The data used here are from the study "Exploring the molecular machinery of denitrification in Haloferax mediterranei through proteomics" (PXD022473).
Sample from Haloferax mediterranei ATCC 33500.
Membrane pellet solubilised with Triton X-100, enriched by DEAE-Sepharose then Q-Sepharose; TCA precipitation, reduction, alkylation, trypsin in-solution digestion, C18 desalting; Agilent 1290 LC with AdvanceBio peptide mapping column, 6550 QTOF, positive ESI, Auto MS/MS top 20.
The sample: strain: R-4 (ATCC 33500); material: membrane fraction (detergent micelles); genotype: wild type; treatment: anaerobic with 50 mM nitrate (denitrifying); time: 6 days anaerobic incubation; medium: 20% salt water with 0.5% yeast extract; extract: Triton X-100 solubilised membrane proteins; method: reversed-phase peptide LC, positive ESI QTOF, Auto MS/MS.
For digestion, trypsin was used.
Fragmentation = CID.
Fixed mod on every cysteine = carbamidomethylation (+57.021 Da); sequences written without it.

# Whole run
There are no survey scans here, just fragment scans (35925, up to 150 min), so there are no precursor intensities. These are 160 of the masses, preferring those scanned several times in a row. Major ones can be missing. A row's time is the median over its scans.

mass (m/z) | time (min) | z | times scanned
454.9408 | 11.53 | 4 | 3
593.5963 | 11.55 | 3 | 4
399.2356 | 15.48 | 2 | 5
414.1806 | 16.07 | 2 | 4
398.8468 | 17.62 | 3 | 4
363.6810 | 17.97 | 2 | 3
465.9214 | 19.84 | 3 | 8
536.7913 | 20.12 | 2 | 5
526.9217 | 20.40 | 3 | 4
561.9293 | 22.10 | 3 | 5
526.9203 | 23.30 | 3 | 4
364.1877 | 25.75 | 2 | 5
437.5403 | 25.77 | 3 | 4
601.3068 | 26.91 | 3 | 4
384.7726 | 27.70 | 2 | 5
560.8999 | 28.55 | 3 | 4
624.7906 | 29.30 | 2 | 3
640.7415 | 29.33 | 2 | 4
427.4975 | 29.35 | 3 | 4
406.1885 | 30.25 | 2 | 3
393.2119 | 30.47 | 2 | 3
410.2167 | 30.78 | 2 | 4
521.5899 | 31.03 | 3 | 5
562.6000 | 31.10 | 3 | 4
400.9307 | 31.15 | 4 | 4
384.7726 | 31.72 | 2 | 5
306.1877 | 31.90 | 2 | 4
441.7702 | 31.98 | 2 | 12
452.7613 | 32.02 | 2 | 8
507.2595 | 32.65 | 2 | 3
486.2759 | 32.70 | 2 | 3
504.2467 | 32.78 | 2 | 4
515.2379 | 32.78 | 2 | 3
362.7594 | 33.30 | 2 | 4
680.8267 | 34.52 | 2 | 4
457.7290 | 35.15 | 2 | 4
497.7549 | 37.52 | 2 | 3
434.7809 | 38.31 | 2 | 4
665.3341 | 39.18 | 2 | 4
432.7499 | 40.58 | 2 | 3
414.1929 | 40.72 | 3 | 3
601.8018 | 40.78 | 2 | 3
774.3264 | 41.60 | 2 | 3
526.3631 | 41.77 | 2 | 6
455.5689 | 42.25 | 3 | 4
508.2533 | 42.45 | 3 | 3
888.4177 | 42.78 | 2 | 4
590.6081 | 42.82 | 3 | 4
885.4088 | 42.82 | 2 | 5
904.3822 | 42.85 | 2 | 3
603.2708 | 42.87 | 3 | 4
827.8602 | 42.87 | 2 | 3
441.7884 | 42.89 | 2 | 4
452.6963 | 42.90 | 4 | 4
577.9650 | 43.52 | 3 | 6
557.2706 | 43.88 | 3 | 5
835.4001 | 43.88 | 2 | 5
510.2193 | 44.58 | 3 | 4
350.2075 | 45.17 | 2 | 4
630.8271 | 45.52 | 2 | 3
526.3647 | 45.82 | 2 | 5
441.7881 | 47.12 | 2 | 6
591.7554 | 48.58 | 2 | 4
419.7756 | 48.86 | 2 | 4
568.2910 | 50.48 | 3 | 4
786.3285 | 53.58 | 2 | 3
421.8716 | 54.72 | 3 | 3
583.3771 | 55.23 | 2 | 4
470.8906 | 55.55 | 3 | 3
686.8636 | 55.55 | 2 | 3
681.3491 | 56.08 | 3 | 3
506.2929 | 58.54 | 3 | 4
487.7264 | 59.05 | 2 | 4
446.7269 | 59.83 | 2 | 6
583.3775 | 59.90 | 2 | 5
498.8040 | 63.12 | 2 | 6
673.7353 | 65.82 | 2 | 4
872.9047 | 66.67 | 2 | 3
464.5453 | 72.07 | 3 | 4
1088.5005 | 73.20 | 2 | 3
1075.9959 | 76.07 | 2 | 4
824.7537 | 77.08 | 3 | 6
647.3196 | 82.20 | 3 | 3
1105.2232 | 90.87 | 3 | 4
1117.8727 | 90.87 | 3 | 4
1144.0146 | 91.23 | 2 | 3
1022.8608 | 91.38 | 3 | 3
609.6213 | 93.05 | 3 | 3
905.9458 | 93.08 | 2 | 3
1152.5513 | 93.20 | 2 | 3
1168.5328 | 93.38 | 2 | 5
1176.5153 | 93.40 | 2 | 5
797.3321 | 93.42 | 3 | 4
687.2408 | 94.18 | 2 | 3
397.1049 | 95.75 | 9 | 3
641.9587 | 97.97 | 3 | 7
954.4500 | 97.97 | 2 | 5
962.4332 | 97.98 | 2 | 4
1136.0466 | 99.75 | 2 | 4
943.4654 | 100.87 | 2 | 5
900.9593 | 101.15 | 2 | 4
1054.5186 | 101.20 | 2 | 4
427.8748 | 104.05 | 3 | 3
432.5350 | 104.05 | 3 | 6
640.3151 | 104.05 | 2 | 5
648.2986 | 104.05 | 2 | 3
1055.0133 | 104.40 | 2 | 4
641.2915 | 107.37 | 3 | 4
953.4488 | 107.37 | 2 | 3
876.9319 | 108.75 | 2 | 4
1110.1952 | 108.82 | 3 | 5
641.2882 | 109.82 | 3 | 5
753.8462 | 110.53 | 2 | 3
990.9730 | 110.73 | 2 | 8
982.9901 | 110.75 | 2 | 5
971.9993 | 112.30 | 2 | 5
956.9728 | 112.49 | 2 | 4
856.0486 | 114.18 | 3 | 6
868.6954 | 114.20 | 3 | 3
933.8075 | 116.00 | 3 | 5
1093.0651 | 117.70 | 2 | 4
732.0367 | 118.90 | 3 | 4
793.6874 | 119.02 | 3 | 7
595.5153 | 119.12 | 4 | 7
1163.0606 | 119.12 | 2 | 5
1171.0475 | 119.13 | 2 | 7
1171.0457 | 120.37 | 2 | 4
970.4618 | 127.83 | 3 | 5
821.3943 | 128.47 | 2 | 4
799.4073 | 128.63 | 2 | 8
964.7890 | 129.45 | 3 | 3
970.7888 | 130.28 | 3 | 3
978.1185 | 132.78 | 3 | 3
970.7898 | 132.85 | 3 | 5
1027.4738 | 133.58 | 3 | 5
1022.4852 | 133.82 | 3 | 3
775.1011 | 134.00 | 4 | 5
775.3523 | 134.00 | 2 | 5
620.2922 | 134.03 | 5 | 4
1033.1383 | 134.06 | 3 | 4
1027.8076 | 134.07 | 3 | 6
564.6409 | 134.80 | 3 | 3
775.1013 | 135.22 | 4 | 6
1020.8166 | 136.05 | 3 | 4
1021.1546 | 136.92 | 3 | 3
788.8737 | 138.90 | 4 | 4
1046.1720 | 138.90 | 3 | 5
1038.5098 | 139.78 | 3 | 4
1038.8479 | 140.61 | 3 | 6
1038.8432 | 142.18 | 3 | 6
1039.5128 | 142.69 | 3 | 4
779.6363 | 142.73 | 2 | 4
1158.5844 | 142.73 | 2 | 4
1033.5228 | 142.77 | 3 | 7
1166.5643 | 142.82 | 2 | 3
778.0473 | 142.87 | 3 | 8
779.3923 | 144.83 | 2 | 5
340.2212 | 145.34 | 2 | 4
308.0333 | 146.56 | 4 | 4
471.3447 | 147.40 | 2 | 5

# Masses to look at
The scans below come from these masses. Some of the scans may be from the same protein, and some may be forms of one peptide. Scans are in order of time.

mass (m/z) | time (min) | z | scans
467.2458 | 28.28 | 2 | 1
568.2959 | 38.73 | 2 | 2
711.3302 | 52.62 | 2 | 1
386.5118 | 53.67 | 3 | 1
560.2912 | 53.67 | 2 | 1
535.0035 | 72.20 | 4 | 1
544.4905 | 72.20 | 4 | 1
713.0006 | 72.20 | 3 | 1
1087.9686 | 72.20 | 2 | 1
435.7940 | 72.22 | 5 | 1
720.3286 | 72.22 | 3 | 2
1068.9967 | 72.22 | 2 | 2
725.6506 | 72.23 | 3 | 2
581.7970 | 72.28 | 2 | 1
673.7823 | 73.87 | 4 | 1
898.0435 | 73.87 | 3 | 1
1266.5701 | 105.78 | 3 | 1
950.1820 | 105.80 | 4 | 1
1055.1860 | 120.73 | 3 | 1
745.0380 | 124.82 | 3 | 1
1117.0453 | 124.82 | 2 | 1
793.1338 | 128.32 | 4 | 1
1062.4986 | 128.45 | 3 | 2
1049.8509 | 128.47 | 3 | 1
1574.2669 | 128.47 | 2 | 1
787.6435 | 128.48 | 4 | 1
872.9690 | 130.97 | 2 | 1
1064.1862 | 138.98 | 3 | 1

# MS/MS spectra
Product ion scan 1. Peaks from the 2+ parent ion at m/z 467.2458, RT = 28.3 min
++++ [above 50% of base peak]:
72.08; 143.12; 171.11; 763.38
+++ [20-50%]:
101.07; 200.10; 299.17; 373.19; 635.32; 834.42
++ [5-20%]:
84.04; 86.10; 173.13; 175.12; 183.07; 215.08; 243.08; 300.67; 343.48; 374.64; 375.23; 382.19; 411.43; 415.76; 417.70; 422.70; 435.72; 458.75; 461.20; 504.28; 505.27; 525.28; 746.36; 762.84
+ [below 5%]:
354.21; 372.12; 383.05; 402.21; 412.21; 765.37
Shortlist:
- VAQMESLR, 0.99
Labelled peaks: 72.08 immonium V; 86.10 immonium L/I; 101.07 immonium Q; 143.12 a2; 171.11 b2; 175.12 y1; 200.10 internal AQ; 299.17 b3; 373.19 y6-H2O^2; 375.23 y3; 382.19 y6^2; 417.70 y7^2; 504.28 y4; 635.32 y5; 746.36 y6-NH3; 763.38 y6; 834.42 y7

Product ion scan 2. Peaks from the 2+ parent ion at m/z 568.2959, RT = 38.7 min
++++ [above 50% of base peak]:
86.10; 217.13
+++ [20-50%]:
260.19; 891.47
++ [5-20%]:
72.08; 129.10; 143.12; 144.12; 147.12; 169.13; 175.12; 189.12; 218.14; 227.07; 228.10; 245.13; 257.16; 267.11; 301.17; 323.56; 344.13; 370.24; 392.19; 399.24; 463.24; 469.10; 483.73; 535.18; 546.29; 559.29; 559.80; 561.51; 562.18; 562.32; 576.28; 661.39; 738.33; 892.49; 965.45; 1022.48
Shortlist:
- LGGGLTM[Oxidation]DDIK, 0.90
Labelled peaks: 86.10 immonium L/I; 129.10 y1-H2O; 143.12 a2; 147.12 y1; 260.19 y2; 559.29 precursor-H2O^2; 738.33 y6; 965.45 y9; 1022.48 y10

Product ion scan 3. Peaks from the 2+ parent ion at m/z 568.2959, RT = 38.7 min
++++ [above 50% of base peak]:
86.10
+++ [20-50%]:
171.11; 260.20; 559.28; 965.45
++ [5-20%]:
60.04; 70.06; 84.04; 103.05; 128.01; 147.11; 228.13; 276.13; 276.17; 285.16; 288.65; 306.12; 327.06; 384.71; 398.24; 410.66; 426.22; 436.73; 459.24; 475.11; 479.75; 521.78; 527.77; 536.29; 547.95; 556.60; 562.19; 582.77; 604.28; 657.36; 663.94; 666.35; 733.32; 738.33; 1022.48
Same precursor as scan 2 and at about the same time. The peaks in common include that scan's y1, y2, y6, y9 and y10.
Shortlist:
- LGGGLTM[Oxidation]DDIK, 0.90
Labelled peaks: 86.10 immonium L/I; 147.11 y1; 171.11 b2; 228.13 b3; 260.20 y2; 285.16 b4; 398.24 b5; 426.22 y7^2; 559.28 precursor-H2O^2; 738.33 y6; 965.45 y9; 1022.48 y10

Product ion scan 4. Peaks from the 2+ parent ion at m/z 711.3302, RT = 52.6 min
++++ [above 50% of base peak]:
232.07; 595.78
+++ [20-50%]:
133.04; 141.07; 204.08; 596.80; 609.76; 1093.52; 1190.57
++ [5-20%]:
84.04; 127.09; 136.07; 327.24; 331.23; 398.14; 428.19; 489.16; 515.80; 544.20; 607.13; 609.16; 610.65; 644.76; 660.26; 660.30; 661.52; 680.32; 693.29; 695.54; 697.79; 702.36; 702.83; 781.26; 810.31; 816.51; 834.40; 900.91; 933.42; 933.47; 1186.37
Shortlist:
- CAPCVAQMESLR, 0.45
Labelled peaks: 84.04 immonium E-H2O; 133.04 a1; 204.08 a2; 232.07 b2; 489.16 b4; 595.78 y10^2; 834.40 y7; 933.47 y8; 1093.52 y9; 1190.57 y10

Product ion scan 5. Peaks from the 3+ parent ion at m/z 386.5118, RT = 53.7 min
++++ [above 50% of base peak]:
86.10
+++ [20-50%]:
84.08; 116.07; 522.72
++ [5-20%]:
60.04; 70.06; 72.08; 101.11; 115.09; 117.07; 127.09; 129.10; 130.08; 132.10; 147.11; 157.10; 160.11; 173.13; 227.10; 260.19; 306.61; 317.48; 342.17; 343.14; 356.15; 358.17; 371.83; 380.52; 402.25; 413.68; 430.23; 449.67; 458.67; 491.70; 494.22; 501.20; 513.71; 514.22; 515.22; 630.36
Shortlist:
- LGGGLTMDDIK with a calcium ion in place of two protons (+37.947 Da) (unlocalised), 0.40
Labelled peaks: 84.08 immonium K-NH3; 86.10 immonium L/I; 101.11 immonium K; 129.10 y1-H2O; 147.11 y1; 260.19 y2; 380.52 precursor-H2O^3; 494.22 y9^2; 513.71 y10-H2O^2; 522.72 y10^2

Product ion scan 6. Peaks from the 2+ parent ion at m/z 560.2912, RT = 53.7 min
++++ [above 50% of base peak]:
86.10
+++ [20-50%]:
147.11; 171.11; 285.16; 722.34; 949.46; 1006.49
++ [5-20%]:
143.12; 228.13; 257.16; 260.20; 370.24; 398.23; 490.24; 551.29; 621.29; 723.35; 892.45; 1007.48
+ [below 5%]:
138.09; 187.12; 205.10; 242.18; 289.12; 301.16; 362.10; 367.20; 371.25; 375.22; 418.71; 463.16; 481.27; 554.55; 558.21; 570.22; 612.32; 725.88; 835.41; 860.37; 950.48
Relative to scan 2, the neutral mass is about 16.01 Da lighter. Shared peaks include that scan's y1 and y2. Moved by the same mass: that scan's y6 to 722.34, y9 to 949.46, y10 to 1006.49.
Shortlist:
- LGGGLTMDDIK, 0.99
Labelled peaks: 86.10 immonium L/I; 143.12 a2; 147.11 y1; 171.11 b2; 228.13 b3; 242.18 y2-H2O; 257.16 a4; 260.20 y2; 285.16 b4; 362.10 internal MDD; 375.22 y3; 481.27 b6-H2O; 490.24 y4; 551.29 precursor-H2O^2; 612.32 b7-H2O; 621.29 y5; 722.34 y6; 835.41 y7; 860.37 b9; 892.45 y8; 949.46 y9; 1006.49 y10

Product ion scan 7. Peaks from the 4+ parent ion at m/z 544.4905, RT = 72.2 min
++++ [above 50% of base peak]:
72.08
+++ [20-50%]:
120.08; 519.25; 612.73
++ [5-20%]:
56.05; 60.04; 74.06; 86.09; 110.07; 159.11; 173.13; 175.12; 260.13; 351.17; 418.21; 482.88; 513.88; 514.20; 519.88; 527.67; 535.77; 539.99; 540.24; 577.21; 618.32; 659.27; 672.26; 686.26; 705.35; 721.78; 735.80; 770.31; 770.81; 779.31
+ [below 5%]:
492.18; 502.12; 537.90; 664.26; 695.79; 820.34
Shortlist:
- SLHDEFGDDVAFVSVTNER, carrying a calcium ion in place of two protons (+37.947 Da) at an undetermined site, 0.90
Labelled peaks: 60.04 a1; 72.08 immonium V; 86.09 immonium L/I; 110.07 immonium H; 120.08 immonium F; 173.13 a2; 175.12 y1; 260.13 y4^2; 418.21 y3; 519.25 y4; 527.67 b9^2; 539.99 precursor-H2O^4; 540.24 precursor-NH3^4; 577.21 b10^2; 612.73 b11^2; 618.32 y5; 686.26 b12^2; 705.35 y6; 735.80 b13^2; 770.31 b14-H2O^2; 770.81 b14-H2O^2+i; 779.31 b14^2

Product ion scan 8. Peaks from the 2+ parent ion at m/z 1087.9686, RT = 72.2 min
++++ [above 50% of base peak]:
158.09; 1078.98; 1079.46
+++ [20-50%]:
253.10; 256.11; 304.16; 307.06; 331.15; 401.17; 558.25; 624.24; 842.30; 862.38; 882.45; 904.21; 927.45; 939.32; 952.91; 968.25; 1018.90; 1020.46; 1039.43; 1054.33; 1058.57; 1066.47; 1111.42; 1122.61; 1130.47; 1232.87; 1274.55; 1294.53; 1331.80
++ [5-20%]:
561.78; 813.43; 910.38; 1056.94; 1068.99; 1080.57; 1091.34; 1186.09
Shortlist: no peptide assigned

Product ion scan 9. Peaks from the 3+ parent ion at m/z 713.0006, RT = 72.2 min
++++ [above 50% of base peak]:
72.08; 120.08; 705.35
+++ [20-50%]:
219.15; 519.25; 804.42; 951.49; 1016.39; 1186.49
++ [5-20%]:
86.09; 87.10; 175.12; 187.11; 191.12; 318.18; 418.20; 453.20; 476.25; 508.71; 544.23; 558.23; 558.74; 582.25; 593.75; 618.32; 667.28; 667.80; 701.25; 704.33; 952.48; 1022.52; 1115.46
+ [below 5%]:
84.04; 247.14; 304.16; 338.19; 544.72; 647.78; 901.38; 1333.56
Against scan 7, this peptide measures about 37.95 Da lighter. Shared peaks include that scan's y1, y3, y4, y5 and y6. Shifted by that mass, divided by the ion's charge: scan 7's b9^2 to 508.71, b10^2 to 558.23, b11^2 to 593.75, b12^2 to 667.28.
Shortlist:
- SLHDEFGDDVAFVSVTNER, 0.99
Labelled peaks: 72.08 immonium V; 84.04 immonium E-H2O; 86.09 immonium L/I; 120.08 immonium F; 175.12 y1; 219.15 internal FV-CO; 247.14 internal FV; 304.16 y2; 318.18 internal VAF; 338.19 b3; 418.20 y3; 453.20 b4; 476.25 y8^2; 508.71 b9^2; 519.25 y4; 558.23 b10^2; 582.25 b5; 593.75 b11^2; 618.32 y5; 667.28 b12^2; 705.35 y6; 804.42 y7; 901.38 b8; 951.49 y8; 1016.39 b9; 1022.52 y9; 1115.46 b10; 1186.49 b11; 1333.56 b12

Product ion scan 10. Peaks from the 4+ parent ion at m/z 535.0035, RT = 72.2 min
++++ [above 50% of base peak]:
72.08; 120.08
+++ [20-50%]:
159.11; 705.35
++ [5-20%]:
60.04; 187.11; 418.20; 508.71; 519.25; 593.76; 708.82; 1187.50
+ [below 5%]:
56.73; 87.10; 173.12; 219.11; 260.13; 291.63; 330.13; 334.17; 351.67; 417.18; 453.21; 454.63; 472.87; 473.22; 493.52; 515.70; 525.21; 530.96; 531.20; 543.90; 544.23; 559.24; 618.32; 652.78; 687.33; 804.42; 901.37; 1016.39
The same neutral mass as scan 9, in a different charge state and at about the same time. The peaks in common include that scan's b9, b9^2, b11^2, y3, y4, y5, y6 and y7.
Shortlist:
- SLHDEFGDDVAFVSVTNER, 0.99
Labelled peaks: 72.08 immonium V; 120.08 immonium F; 159.11 internal VS-CO; 187.11 internal VS; 219.11 internal AF; 260.13 y4^2; 291.63 b5^2; 334.17 internal FVS; 418.20 y3; 453.21 b4; 508.71 b9^2; 519.25 y4; 593.76 b11^2; 618.32 y5; 687.33 y6-H2O; 705.35 y6; 804.42 y7; 901.37 b8; 1016.39 b9

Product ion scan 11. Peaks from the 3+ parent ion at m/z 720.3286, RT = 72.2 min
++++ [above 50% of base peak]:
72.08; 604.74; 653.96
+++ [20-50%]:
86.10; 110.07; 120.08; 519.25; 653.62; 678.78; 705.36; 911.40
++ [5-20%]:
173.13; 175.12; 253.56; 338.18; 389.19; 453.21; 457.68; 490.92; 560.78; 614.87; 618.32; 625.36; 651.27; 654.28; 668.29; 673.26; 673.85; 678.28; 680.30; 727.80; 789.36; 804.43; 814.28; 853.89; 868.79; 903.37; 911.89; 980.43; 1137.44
Relative to scan 10, this peptide measures about 21.98 Da heavier. Recurring here: scan 10's b4, y4, y5, y6 and y7. Shifted by that mass, divided by the ion's charge: that scan's b11^2 to 604.74.
Shortlist:
- SLHDEFGDDVAFVSVTNER and a sodium ion in place of a proton (+21.982 Da), position not fixed by the fragments, 0.90
Labelled peaks: 72.08 immonium V; 86.10 immonium L/I; 110.07 immonium H; 120.08 immonium F; 173.13 a2; 175.12 y1; 338.18 b3; 453.21 b4; 519.25 y4; 604.74 b11^2; 618.32 y5; 653.62 y17^3; 678.28 b12^2; 678.78 b12^2+i; 705.36 y6; 727.80 b13^2; 789.36 y14^2; 804.43 y7; 853.89 y15^2; 911.40 y16^2; 1137.44 b10

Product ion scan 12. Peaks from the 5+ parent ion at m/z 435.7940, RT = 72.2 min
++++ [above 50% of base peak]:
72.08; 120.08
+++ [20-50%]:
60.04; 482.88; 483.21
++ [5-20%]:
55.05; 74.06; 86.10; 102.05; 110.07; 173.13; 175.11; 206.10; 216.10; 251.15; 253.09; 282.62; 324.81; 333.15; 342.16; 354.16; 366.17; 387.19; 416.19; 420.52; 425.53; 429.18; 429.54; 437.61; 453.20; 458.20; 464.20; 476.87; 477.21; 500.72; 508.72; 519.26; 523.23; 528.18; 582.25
Shortlist: unidentified

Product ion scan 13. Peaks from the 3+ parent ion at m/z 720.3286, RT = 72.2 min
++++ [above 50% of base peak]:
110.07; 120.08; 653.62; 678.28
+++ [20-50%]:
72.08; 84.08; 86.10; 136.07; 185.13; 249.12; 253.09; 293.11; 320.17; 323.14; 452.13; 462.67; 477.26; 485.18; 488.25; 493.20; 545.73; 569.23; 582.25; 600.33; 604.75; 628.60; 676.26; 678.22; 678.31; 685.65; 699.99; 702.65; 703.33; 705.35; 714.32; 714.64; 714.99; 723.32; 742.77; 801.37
Shortlist:
- SLHDEFGDDVAFVSVTNER with a sodium ion in place of a proton (+21.982 Da); the site is not settled, 0.40
Labelled peaks: 72.08 immonium V; 86.10 immonium L/I; 110.07 immonium H; 120.08 immonium F; 569.23 b10^2; 582.25 b5; 604.75 b11^2; 653.62 y17^3; 678.28 b12^2; 678.31 y12-H2O^2; 705.35 y6; 714.32 precursor-H2O^3; 714.64 precursor-NH3^3

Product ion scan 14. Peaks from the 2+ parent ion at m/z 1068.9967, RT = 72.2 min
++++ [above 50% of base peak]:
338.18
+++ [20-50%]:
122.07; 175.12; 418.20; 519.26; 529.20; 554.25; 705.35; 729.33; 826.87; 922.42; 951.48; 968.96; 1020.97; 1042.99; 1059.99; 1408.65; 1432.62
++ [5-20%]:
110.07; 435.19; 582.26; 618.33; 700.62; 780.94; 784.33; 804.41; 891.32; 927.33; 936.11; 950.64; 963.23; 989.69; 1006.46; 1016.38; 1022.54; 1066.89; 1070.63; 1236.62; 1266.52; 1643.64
Same neutral mass as scan 9, in a different charge state and at about the same time. Recurring here: that scan's y1, y3, y4, y5, y6, y7, y8 and y9.
Shortlist:
- SLHDEFGDDVAFVSVTNER, 0.99
Labelled peaks: 110.07 immonium H; 175.12 y1; 338.18 b3; 418.20 y3; 435.19 b4-H2O; 519.26 y4; 529.20 internal HDEF; 554.25 a5; 582.26 b5; 618.33 y5; 705.35 y6; 729.33 b6; 804.41 y7; 951.48 y8; 1016.38 b9; 1022.54 y9; 1059.99 precursor-H2O^2; 1236.62 y11; 1408.65 y13; 1432.62 b13

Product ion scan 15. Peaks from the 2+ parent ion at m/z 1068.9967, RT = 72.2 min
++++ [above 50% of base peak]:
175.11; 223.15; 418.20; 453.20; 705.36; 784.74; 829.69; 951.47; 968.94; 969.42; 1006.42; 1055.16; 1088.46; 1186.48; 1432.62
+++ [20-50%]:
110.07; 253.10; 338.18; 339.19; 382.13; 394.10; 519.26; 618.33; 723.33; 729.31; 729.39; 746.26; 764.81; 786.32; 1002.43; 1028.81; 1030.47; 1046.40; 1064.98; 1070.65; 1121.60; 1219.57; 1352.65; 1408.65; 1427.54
The same precursor as scan 14 and at about the same time. Shared peaks include that scan's b13, y1, y3, y4, y5, y6, y8 and y13.
Shortlist:
- SLHDEFGDDVAFVSVTNER, 0.99
Labelled peaks: 175.11 y1; 338.18 b3; 382.13 internal HDE; 418.20 y3; 453.20 b4; 519.26 y4; 618.33 y5; 705.36 y6; 729.31 b6; 786.32 b7; 951.47 y8; 968.94 y17^2; 1121.60 y10; 1186.48 b11; 1219.57 y11-NH3; 1408.65 y13; 1432.62 b13

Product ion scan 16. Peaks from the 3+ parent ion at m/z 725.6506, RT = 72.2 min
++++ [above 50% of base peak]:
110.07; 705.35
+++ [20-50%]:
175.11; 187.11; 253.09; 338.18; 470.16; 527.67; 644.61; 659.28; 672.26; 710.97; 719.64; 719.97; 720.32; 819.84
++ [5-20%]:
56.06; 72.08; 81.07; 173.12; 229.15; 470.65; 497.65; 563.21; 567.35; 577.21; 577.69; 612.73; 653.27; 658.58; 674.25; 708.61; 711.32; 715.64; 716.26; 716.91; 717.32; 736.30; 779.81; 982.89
Shortlist:
- SLHDEFGDDVAFVSVTNER, carrying a calcium ion in place of two protons (+37.947 Da) at an undetermined site, 0.40
Labelled peaks: 72.08 immonium V; 110.07 immonium H; 187.11 internal VS; 253.09 internal HD; 338.18 b3; 470.16 b8^2; 527.67 b9^2; 577.21 b10^2; 612.73 b11^2; 705.35 y6; 711.32 b6-H2O; 719.64 precursor-H2O^3; 719.97 precursor-NH3^3; 819.84 b15-H2O^2

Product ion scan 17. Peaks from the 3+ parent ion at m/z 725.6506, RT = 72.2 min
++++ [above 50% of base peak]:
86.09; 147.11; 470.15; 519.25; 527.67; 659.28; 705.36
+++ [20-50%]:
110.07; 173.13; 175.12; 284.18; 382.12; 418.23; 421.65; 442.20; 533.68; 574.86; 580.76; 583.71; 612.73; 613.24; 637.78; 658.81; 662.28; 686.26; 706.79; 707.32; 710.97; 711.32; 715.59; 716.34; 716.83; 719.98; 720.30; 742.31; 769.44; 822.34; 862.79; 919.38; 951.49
Shortlist:
- SLHDEFGDDVAFVSVTNER with a calcium ion in place of two protons (+37.947 Da) (unlocalised), 0.40
Labelled peaks: 86.09 immonium L/I; 110.07 immonium H; 173.13 a2; 175.12 y1; 519.25 y4; 527.67 b9^2; 612.73 b11^2; 613.24 b11^2+i; 637.78 y11^2; 686.26 b12^2; 705.36 y6; 711.32 b6-H2O; 719.98 precursor-NH3^3; 919.38 y16^2; 951.49 y8

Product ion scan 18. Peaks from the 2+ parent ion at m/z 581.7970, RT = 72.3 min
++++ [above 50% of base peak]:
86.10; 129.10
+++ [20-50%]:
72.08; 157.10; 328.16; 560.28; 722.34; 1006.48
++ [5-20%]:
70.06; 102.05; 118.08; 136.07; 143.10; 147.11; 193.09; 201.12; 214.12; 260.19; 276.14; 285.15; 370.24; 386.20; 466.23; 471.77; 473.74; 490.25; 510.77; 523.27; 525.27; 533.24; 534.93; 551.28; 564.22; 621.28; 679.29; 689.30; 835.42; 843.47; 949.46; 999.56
Compared with scan 6, the neutral mass is about 43.01 Da heavier. Shared peaks include that scan's y1, y2, y4, y5, y6, y7, y9 and y10. Moved by the same mass: scan 6's b2 to 214.12, b4 to 328.16.
Shortlist:
- [Carbamyl]-LGGGLTMDDIK, 0.90
Labelled peaks: 86.10 immonium L/I; 129.10 a1; 147.11 y1; 157.10 b1; 214.12 b2; 260.19 y2; 328.16 b4; 466.23 y9-H2O^2; 490.25 y4; 621.28 y5; 722.34 y6; 835.42 y7; 949.46 y9; 1006.48 y10

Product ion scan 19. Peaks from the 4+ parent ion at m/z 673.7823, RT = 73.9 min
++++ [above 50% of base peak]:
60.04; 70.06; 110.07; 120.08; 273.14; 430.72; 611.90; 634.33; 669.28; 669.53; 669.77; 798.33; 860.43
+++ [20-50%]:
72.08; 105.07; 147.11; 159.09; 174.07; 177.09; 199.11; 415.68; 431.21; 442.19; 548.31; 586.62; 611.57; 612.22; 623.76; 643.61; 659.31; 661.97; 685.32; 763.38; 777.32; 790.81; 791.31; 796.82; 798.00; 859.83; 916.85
Shortlist:
- NWWSEHDGSWTVGHDPESQLMR plus a potassium ion in place of a proton (+37.956 Da), site not determined, 0.40
Labelled peaks: 60.04 immonium S; 70.06 immonium P; 72.08 immonium V; 110.07 immonium H; 273.14 a2; 430.72 y7^2; 442.19 internal PESQ; 611.57 b15^3; 611.90 b15^3+i; 634.33 y5; 669.28 precursor-H2O^4; 669.53 precursor-NH3^4; 685.32 y12^2; 763.38 y6; 790.81 b13^2; 791.31 b13^2+i; 798.00 y20^3; 798.33 y20^3+i; 860.43 y7; 916.85 b15^2

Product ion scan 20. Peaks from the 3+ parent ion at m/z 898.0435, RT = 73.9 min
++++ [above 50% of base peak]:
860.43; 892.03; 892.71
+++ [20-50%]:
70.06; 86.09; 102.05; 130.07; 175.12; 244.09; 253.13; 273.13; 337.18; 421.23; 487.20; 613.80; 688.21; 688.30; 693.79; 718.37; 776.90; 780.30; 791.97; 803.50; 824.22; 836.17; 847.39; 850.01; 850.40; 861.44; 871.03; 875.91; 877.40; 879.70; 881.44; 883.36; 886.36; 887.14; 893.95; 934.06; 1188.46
Shortlist:
- NWWSEHDGSWTVGHDPESQLMR + a potassium ion in place of a proton (+37.956 Da) (site open), 0.35
Labelled peaks: 70.06 immonium P; 86.09 immonium L/I; 102.05 immonium E; 175.12 y1; 273.13 a2; 487.20 b3; 850.40 y15^2; 860.43 y7; 892.03 precursor-H2O^3

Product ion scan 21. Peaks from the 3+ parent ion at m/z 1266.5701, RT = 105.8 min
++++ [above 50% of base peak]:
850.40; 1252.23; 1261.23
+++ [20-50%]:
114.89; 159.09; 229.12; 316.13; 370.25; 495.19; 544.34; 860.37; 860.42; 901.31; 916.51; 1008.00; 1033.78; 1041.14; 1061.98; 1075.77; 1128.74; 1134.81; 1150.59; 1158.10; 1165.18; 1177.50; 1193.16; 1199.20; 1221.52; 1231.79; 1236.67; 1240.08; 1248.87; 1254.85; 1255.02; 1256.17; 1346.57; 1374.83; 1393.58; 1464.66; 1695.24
Shortlist: no reliable match

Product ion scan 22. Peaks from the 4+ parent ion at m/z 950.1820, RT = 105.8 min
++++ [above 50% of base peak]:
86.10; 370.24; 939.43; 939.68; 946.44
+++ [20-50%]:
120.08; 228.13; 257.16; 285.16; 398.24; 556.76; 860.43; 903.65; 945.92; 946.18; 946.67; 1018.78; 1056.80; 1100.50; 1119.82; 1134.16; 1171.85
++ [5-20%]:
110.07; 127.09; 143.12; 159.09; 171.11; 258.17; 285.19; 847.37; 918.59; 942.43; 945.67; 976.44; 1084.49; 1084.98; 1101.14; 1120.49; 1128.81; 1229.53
Shortlist:
- LGGGLTMDDIK[Carbamyl]NWWSEHDGSWTVGHDPESQLMR, 0.30
Labelled peaks: 86.10 immonium L/I; 110.07 immonium H; 143.12 a2; 159.09 immonium W; 171.11 b2; 285.16 b4; 398.24 b5; 556.76 y9^2; 847.37 y21^3; 860.43 y7; 942.43 y23^3; 945.67 precursor-H2O^4; 945.92 precursor-NH3^4; 976.44 y17^2; 1056.80 y26^3; 1084.49 y19^2; 1134.16 y28^3; 1171.85 y29^3

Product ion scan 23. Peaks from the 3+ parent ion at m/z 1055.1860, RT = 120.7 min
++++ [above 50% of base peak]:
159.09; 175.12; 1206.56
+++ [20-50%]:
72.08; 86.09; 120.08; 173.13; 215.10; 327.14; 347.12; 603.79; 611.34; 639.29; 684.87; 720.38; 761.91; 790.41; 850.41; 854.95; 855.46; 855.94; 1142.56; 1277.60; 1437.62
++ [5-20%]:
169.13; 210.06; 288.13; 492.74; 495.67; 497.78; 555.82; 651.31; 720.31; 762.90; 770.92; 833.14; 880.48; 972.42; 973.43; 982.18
Shortlist:
- VPVEGTPTVLDLFATWCAPCVAQM[Oxidation]ESLR, 0.90
Labelled peaks: 72.08 immonium V; 86.09 immonium L/I; 120.08 immonium F; 159.09 immonium W; 175.12 y1; 288.13 internal TW; 347.12 internal WC; 603.79 y10^2; 639.29 y11^2; 651.31 y5; 850.41 y7; 880.48 b9; 1142.56 y10-CH4SO; 1206.56 y10; 1277.60 y11; 1437.62 y12

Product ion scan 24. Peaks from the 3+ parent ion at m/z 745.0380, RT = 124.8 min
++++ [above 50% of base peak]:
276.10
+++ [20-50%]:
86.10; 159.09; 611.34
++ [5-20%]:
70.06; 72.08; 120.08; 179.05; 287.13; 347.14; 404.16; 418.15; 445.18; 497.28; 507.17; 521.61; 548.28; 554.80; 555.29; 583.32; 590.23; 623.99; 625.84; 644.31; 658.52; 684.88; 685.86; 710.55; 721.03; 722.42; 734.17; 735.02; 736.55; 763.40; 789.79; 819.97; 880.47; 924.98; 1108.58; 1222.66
Shortlist:
- VPVEGTPTVLDLFATWCAPC, 0.90
Labelled peaks: 70.06 immonium P; 72.08 immonium V; 86.10 immonium L/I; 120.08 immonium F; 159.09 immonium W; 179.05 y1; 276.10 y2; 347.14 y3; 418.15 internal WCA; 507.17 y4; 763.40 b8-H2O; 880.47 b9; 1108.58 b11

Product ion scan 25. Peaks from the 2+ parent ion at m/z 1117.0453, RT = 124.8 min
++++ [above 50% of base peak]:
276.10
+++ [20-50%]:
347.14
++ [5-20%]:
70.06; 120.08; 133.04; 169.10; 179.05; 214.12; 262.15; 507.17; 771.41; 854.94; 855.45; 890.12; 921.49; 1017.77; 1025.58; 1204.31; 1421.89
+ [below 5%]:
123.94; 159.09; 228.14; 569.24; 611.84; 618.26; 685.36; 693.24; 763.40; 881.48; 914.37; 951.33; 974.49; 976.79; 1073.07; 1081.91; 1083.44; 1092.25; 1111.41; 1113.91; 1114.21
The same neutral mass as scan 24, in a different charge state and at about the same time. Shared peaks include that scan's y1, y2, y3 and y4.
Shortlist:
- VPVEGTPTVLDLFATWCAPC, 0.90
Labelled peaks: 70.06 immonium P; 120.08 immonium F; 159.09 immonium W; 169.10 internal AP; 179.05 y1; 276.10 y2; 347.14 y3; 507.17 y4; 763.40 b8-H2O

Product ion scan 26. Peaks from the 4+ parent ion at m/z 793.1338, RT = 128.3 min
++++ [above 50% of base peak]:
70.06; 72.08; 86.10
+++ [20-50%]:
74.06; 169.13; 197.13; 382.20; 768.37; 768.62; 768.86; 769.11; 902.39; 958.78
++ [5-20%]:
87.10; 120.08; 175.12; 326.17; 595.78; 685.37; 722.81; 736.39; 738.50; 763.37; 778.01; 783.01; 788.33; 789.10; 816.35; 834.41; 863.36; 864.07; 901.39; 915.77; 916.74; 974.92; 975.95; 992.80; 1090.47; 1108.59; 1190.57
Shortlist: none found

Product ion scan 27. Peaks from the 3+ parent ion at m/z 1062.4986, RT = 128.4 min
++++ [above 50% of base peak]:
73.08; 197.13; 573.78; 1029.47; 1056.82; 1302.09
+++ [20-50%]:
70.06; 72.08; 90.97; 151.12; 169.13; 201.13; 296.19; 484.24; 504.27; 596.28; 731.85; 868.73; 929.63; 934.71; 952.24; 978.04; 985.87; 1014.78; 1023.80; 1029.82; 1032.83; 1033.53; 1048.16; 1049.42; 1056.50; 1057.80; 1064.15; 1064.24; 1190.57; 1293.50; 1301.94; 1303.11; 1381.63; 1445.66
Shortlist: no reliable match

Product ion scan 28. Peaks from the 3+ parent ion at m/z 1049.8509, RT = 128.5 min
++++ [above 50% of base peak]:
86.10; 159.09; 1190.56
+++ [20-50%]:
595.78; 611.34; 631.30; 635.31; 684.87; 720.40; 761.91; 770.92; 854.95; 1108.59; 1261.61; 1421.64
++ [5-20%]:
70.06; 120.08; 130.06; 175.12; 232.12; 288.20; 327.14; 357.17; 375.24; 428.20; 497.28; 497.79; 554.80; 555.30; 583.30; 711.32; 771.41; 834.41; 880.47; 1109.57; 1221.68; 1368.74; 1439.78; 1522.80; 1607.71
Compared with scan 23, this peptide measures about 16.01 Da lighter. Recurring here: scan 23's b9 and y1. Shifted by that mass, divided by the ion's charge: scan 23's y5 to 635.31, y7 to 834.41, y10 to 1190.56, y10^2 to 595.78, y11 to 1261.61.
Shortlist:
- VPVEGTPTVLDLFATWCAPCVAQMESLR, 0.95
Labelled peaks: 70.06 immonium P; 86.10 immonium L/I; 159.09 immonium W; 175.12 y1; 288.20 y2; 375.24 y3; 428.20 internal APCV; 583.30 b6; 595.78 y10^2; 631.30 y11^2; 635.31 y5; 711.32 y12^2; 834.41 y7; 880.47 b9; 1108.59 b11; 1190.56 y10; 1221.68 b12; 1261.61 y11; 1368.74 b13; 1421.64 y12; 1439.78 b14; 1522.80 b15-H2O; 1607.71 y13

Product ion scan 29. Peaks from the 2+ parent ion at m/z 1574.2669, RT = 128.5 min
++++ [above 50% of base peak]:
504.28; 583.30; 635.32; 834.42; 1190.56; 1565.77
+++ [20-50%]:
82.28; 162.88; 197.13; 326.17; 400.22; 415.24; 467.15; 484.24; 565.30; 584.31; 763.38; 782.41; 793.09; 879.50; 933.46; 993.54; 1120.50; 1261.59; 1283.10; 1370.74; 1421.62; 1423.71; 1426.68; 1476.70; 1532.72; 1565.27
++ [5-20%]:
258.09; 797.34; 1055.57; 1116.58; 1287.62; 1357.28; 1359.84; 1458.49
Same neutral mass as scan 28, at another charge and at about the same time. Recurring here: scan 28's b6, y5, y7, y10, y11 and y12.
Shortlist:
- VPVEGTPTVLDLFATWCAPCVAQMESLR, 0.90
Labelled peaks: 197.13 b2; 326.17 internal PVE; 484.24 internal PVEGT; 504.28 y4; 565.30 b6-H2O; 583.30 b6; 635.32 y5; 763.38 y6; 834.42 y7; 933.46 y8; 993.54 b10; 1190.56 y10; 1261.59 y11; 1283.10 y22^2; 1421.62 y12; 1426.68 y25^2; 1565.27 precursor-H2O^2; 1565.77 precursor-NH3^2

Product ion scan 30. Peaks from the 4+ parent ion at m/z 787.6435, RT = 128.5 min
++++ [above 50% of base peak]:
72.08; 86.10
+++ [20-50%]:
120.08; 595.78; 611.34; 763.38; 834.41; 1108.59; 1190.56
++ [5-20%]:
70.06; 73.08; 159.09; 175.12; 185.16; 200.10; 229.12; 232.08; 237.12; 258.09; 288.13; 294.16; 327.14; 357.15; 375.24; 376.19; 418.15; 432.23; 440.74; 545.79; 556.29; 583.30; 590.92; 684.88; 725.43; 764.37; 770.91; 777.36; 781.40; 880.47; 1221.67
The same neutral mass as scan 28, in a different charge state and at about the same time. The peaks in common include scan 28's b9, b11, b12, y1, y3, y7, y10 and y10^2.
Shortlist:
- VPVEGTPTVLDLFATWCAPCVAQMESLR, 0.90
Labelled peaks: 70.06 immonium P; 72.08 immonium V; 73.08 immonium V+i; 86.10 immonium L/I; 120.08 immonium F; 159.09 immonium W; 175.12 y1; 200.10 internal AQ; 229.12 internal VE; 258.09 internal PC; 375.24 y3; 418.15 internal WCA; 583.30 b6; 595.78 y10^2; 763.38 y6; 781.40 b8; 834.41 y7; 880.47 b9; 1108.59 b11; 1190.56 y10; 1221.67 b12

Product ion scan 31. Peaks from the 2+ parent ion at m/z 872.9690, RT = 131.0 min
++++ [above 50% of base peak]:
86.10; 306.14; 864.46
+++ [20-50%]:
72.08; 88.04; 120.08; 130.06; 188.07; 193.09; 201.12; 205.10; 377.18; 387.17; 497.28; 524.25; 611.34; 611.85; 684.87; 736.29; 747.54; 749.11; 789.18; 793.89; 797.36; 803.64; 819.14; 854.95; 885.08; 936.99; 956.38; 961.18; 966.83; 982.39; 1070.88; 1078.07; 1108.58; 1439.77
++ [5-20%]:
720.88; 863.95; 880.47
Compared with scan 28, this peptide measures about 1402.61 Da lighter. Recurring here: scan 28's b9, b11 and b14. Moved by the same mass: that scan's y13 to 205.10 (y1 here).
Shortlist:
- VPVEGTPTVLDLFATW, 0.90
Labelled peaks: 72.08 immonium V; 86.10 immonium L/I; 120.08 immonium F; 205.10 y1; 306.14 y2; 377.18 y3; 524.25 y4; 863.95 precursor-H2O^2; 864.46 precursor-NH3^2; 880.47 b9; 1108.58 b11; 1439.77 b14

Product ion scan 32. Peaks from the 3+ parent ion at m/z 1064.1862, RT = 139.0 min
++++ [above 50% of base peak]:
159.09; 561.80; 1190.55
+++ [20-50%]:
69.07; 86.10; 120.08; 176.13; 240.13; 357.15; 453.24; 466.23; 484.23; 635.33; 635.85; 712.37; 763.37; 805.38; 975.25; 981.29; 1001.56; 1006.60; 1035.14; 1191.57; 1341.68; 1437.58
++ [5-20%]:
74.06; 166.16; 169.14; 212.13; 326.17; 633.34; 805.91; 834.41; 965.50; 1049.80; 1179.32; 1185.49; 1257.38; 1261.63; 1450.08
Shortlist:
- [Carbamyl]-VPVEGTPTVLDLFATWCAPCVAQMESLR, 0.35
Labelled peaks: 74.06 immonium T; 86.10 immonium L/I; 120.08 immonium F; 159.09 immonium W; 240.13 b2; 326.17 internal PVE; 357.15 internal PCV; 484.23 internal PVEGT; 763.37 y6; 834.41 y7; 1190.55 y10

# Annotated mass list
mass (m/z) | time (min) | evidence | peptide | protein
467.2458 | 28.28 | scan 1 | VAQMESLR | trxA
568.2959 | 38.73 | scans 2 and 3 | LGGGLTM[Oxidation]DDIK | trxA
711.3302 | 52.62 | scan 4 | CAPCVAQMESLR (only a guess) | trxA, if the peptide is right
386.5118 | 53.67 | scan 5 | LGGGLTMDDIK and a calcium ion in place of two protons (+37.947 Da), position not fixed by the fragments (only a guess) | trxA, if the peptide is right
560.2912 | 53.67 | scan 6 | LGGGLTMDDIK | trxA
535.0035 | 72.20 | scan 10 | SLHDEFGDDVAFVSVTNER | trxA
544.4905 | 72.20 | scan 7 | SLHDEFGDDVAFVSVTNER + a calcium ion in place of two protons (+37.947 Da) (site open) | trxA
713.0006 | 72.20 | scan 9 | SLHDEFGDDVAFVSVTNER | trxA
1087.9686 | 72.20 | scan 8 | not assigned | -
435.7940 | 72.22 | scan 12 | not assigned | -
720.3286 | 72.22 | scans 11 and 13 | SLHDEFGDDVAFVSVTNER with a sodium ion in place of a proton (+21.982 Da); the site is not settled | trxA
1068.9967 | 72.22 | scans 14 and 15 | SLHDEFGDDVAFVSVTNER | trxA
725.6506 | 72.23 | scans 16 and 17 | SLHDEFGDDVAFVSVTNER with a calcium ion in place of two protons (+37.947 Da) (unlocalised) (only a guess) | trxA, if the peptide is right
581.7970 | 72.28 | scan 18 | [Carbamyl]-LGGGLTMDDIK | trxA
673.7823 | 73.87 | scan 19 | NWWSEHDGSWTVGHDPESQLMR and a potassium ion in place of a proton (+37.956 Da), position not fixed by the fragments (only a guess) | trxA, if the peptide is right
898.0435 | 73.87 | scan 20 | NWWSEHDGSWTVGHDPESQLMR + a potassium ion in place of a proton (+37.956 Da) (site open) (only a guess) | trxA, if the peptide is right
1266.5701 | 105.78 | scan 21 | not assigned | -
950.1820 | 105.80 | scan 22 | LGGGLTMDDIK[Carbamyl]NWWSEHDGSWTVGHDPESQLMR (only a guess) | trxA, if the peptide is right
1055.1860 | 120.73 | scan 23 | VPVEGTPTVLDLFATWCAPCVAQM[Oxidation]ESLR | trxA
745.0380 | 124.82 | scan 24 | VPVEGTPTVLDLFATWCAPC | trxA
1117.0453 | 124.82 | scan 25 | VPVEGTPTVLDLFATWCAPC | trxA
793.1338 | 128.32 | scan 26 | not assigned | -
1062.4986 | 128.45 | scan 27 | not assigned | -
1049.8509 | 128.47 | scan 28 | VPVEGTPTVLDLFATWCAPCVAQMESLR | trxA
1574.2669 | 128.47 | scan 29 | VPVEGTPTVLDLFATWCAPCVAQMESLR | trxA
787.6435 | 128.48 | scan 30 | VPVEGTPTVLDLFATWCAPCVAQMESLR | trxA
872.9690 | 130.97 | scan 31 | VPVEGTPTVLDLFATW | trxA
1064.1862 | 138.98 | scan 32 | [Carbamyl]-VPVEGTPTVLDLFATWCAPCVAQMESLR (only a guess) | trxA, if the peptide is right

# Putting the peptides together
- Scans 1, 2, 3, 6, 7, 9, 10, 11, 14, 15, 18, 23, 24, 25, 28, 29, 30 and 31: 6 peptides of Thioredoxin (trxA, I3R404). These scans cover residues 73-130 of its 192 residues. Scans 4, 5, 13, 16, 17, 19, 20, 22 and 32 may belong here too.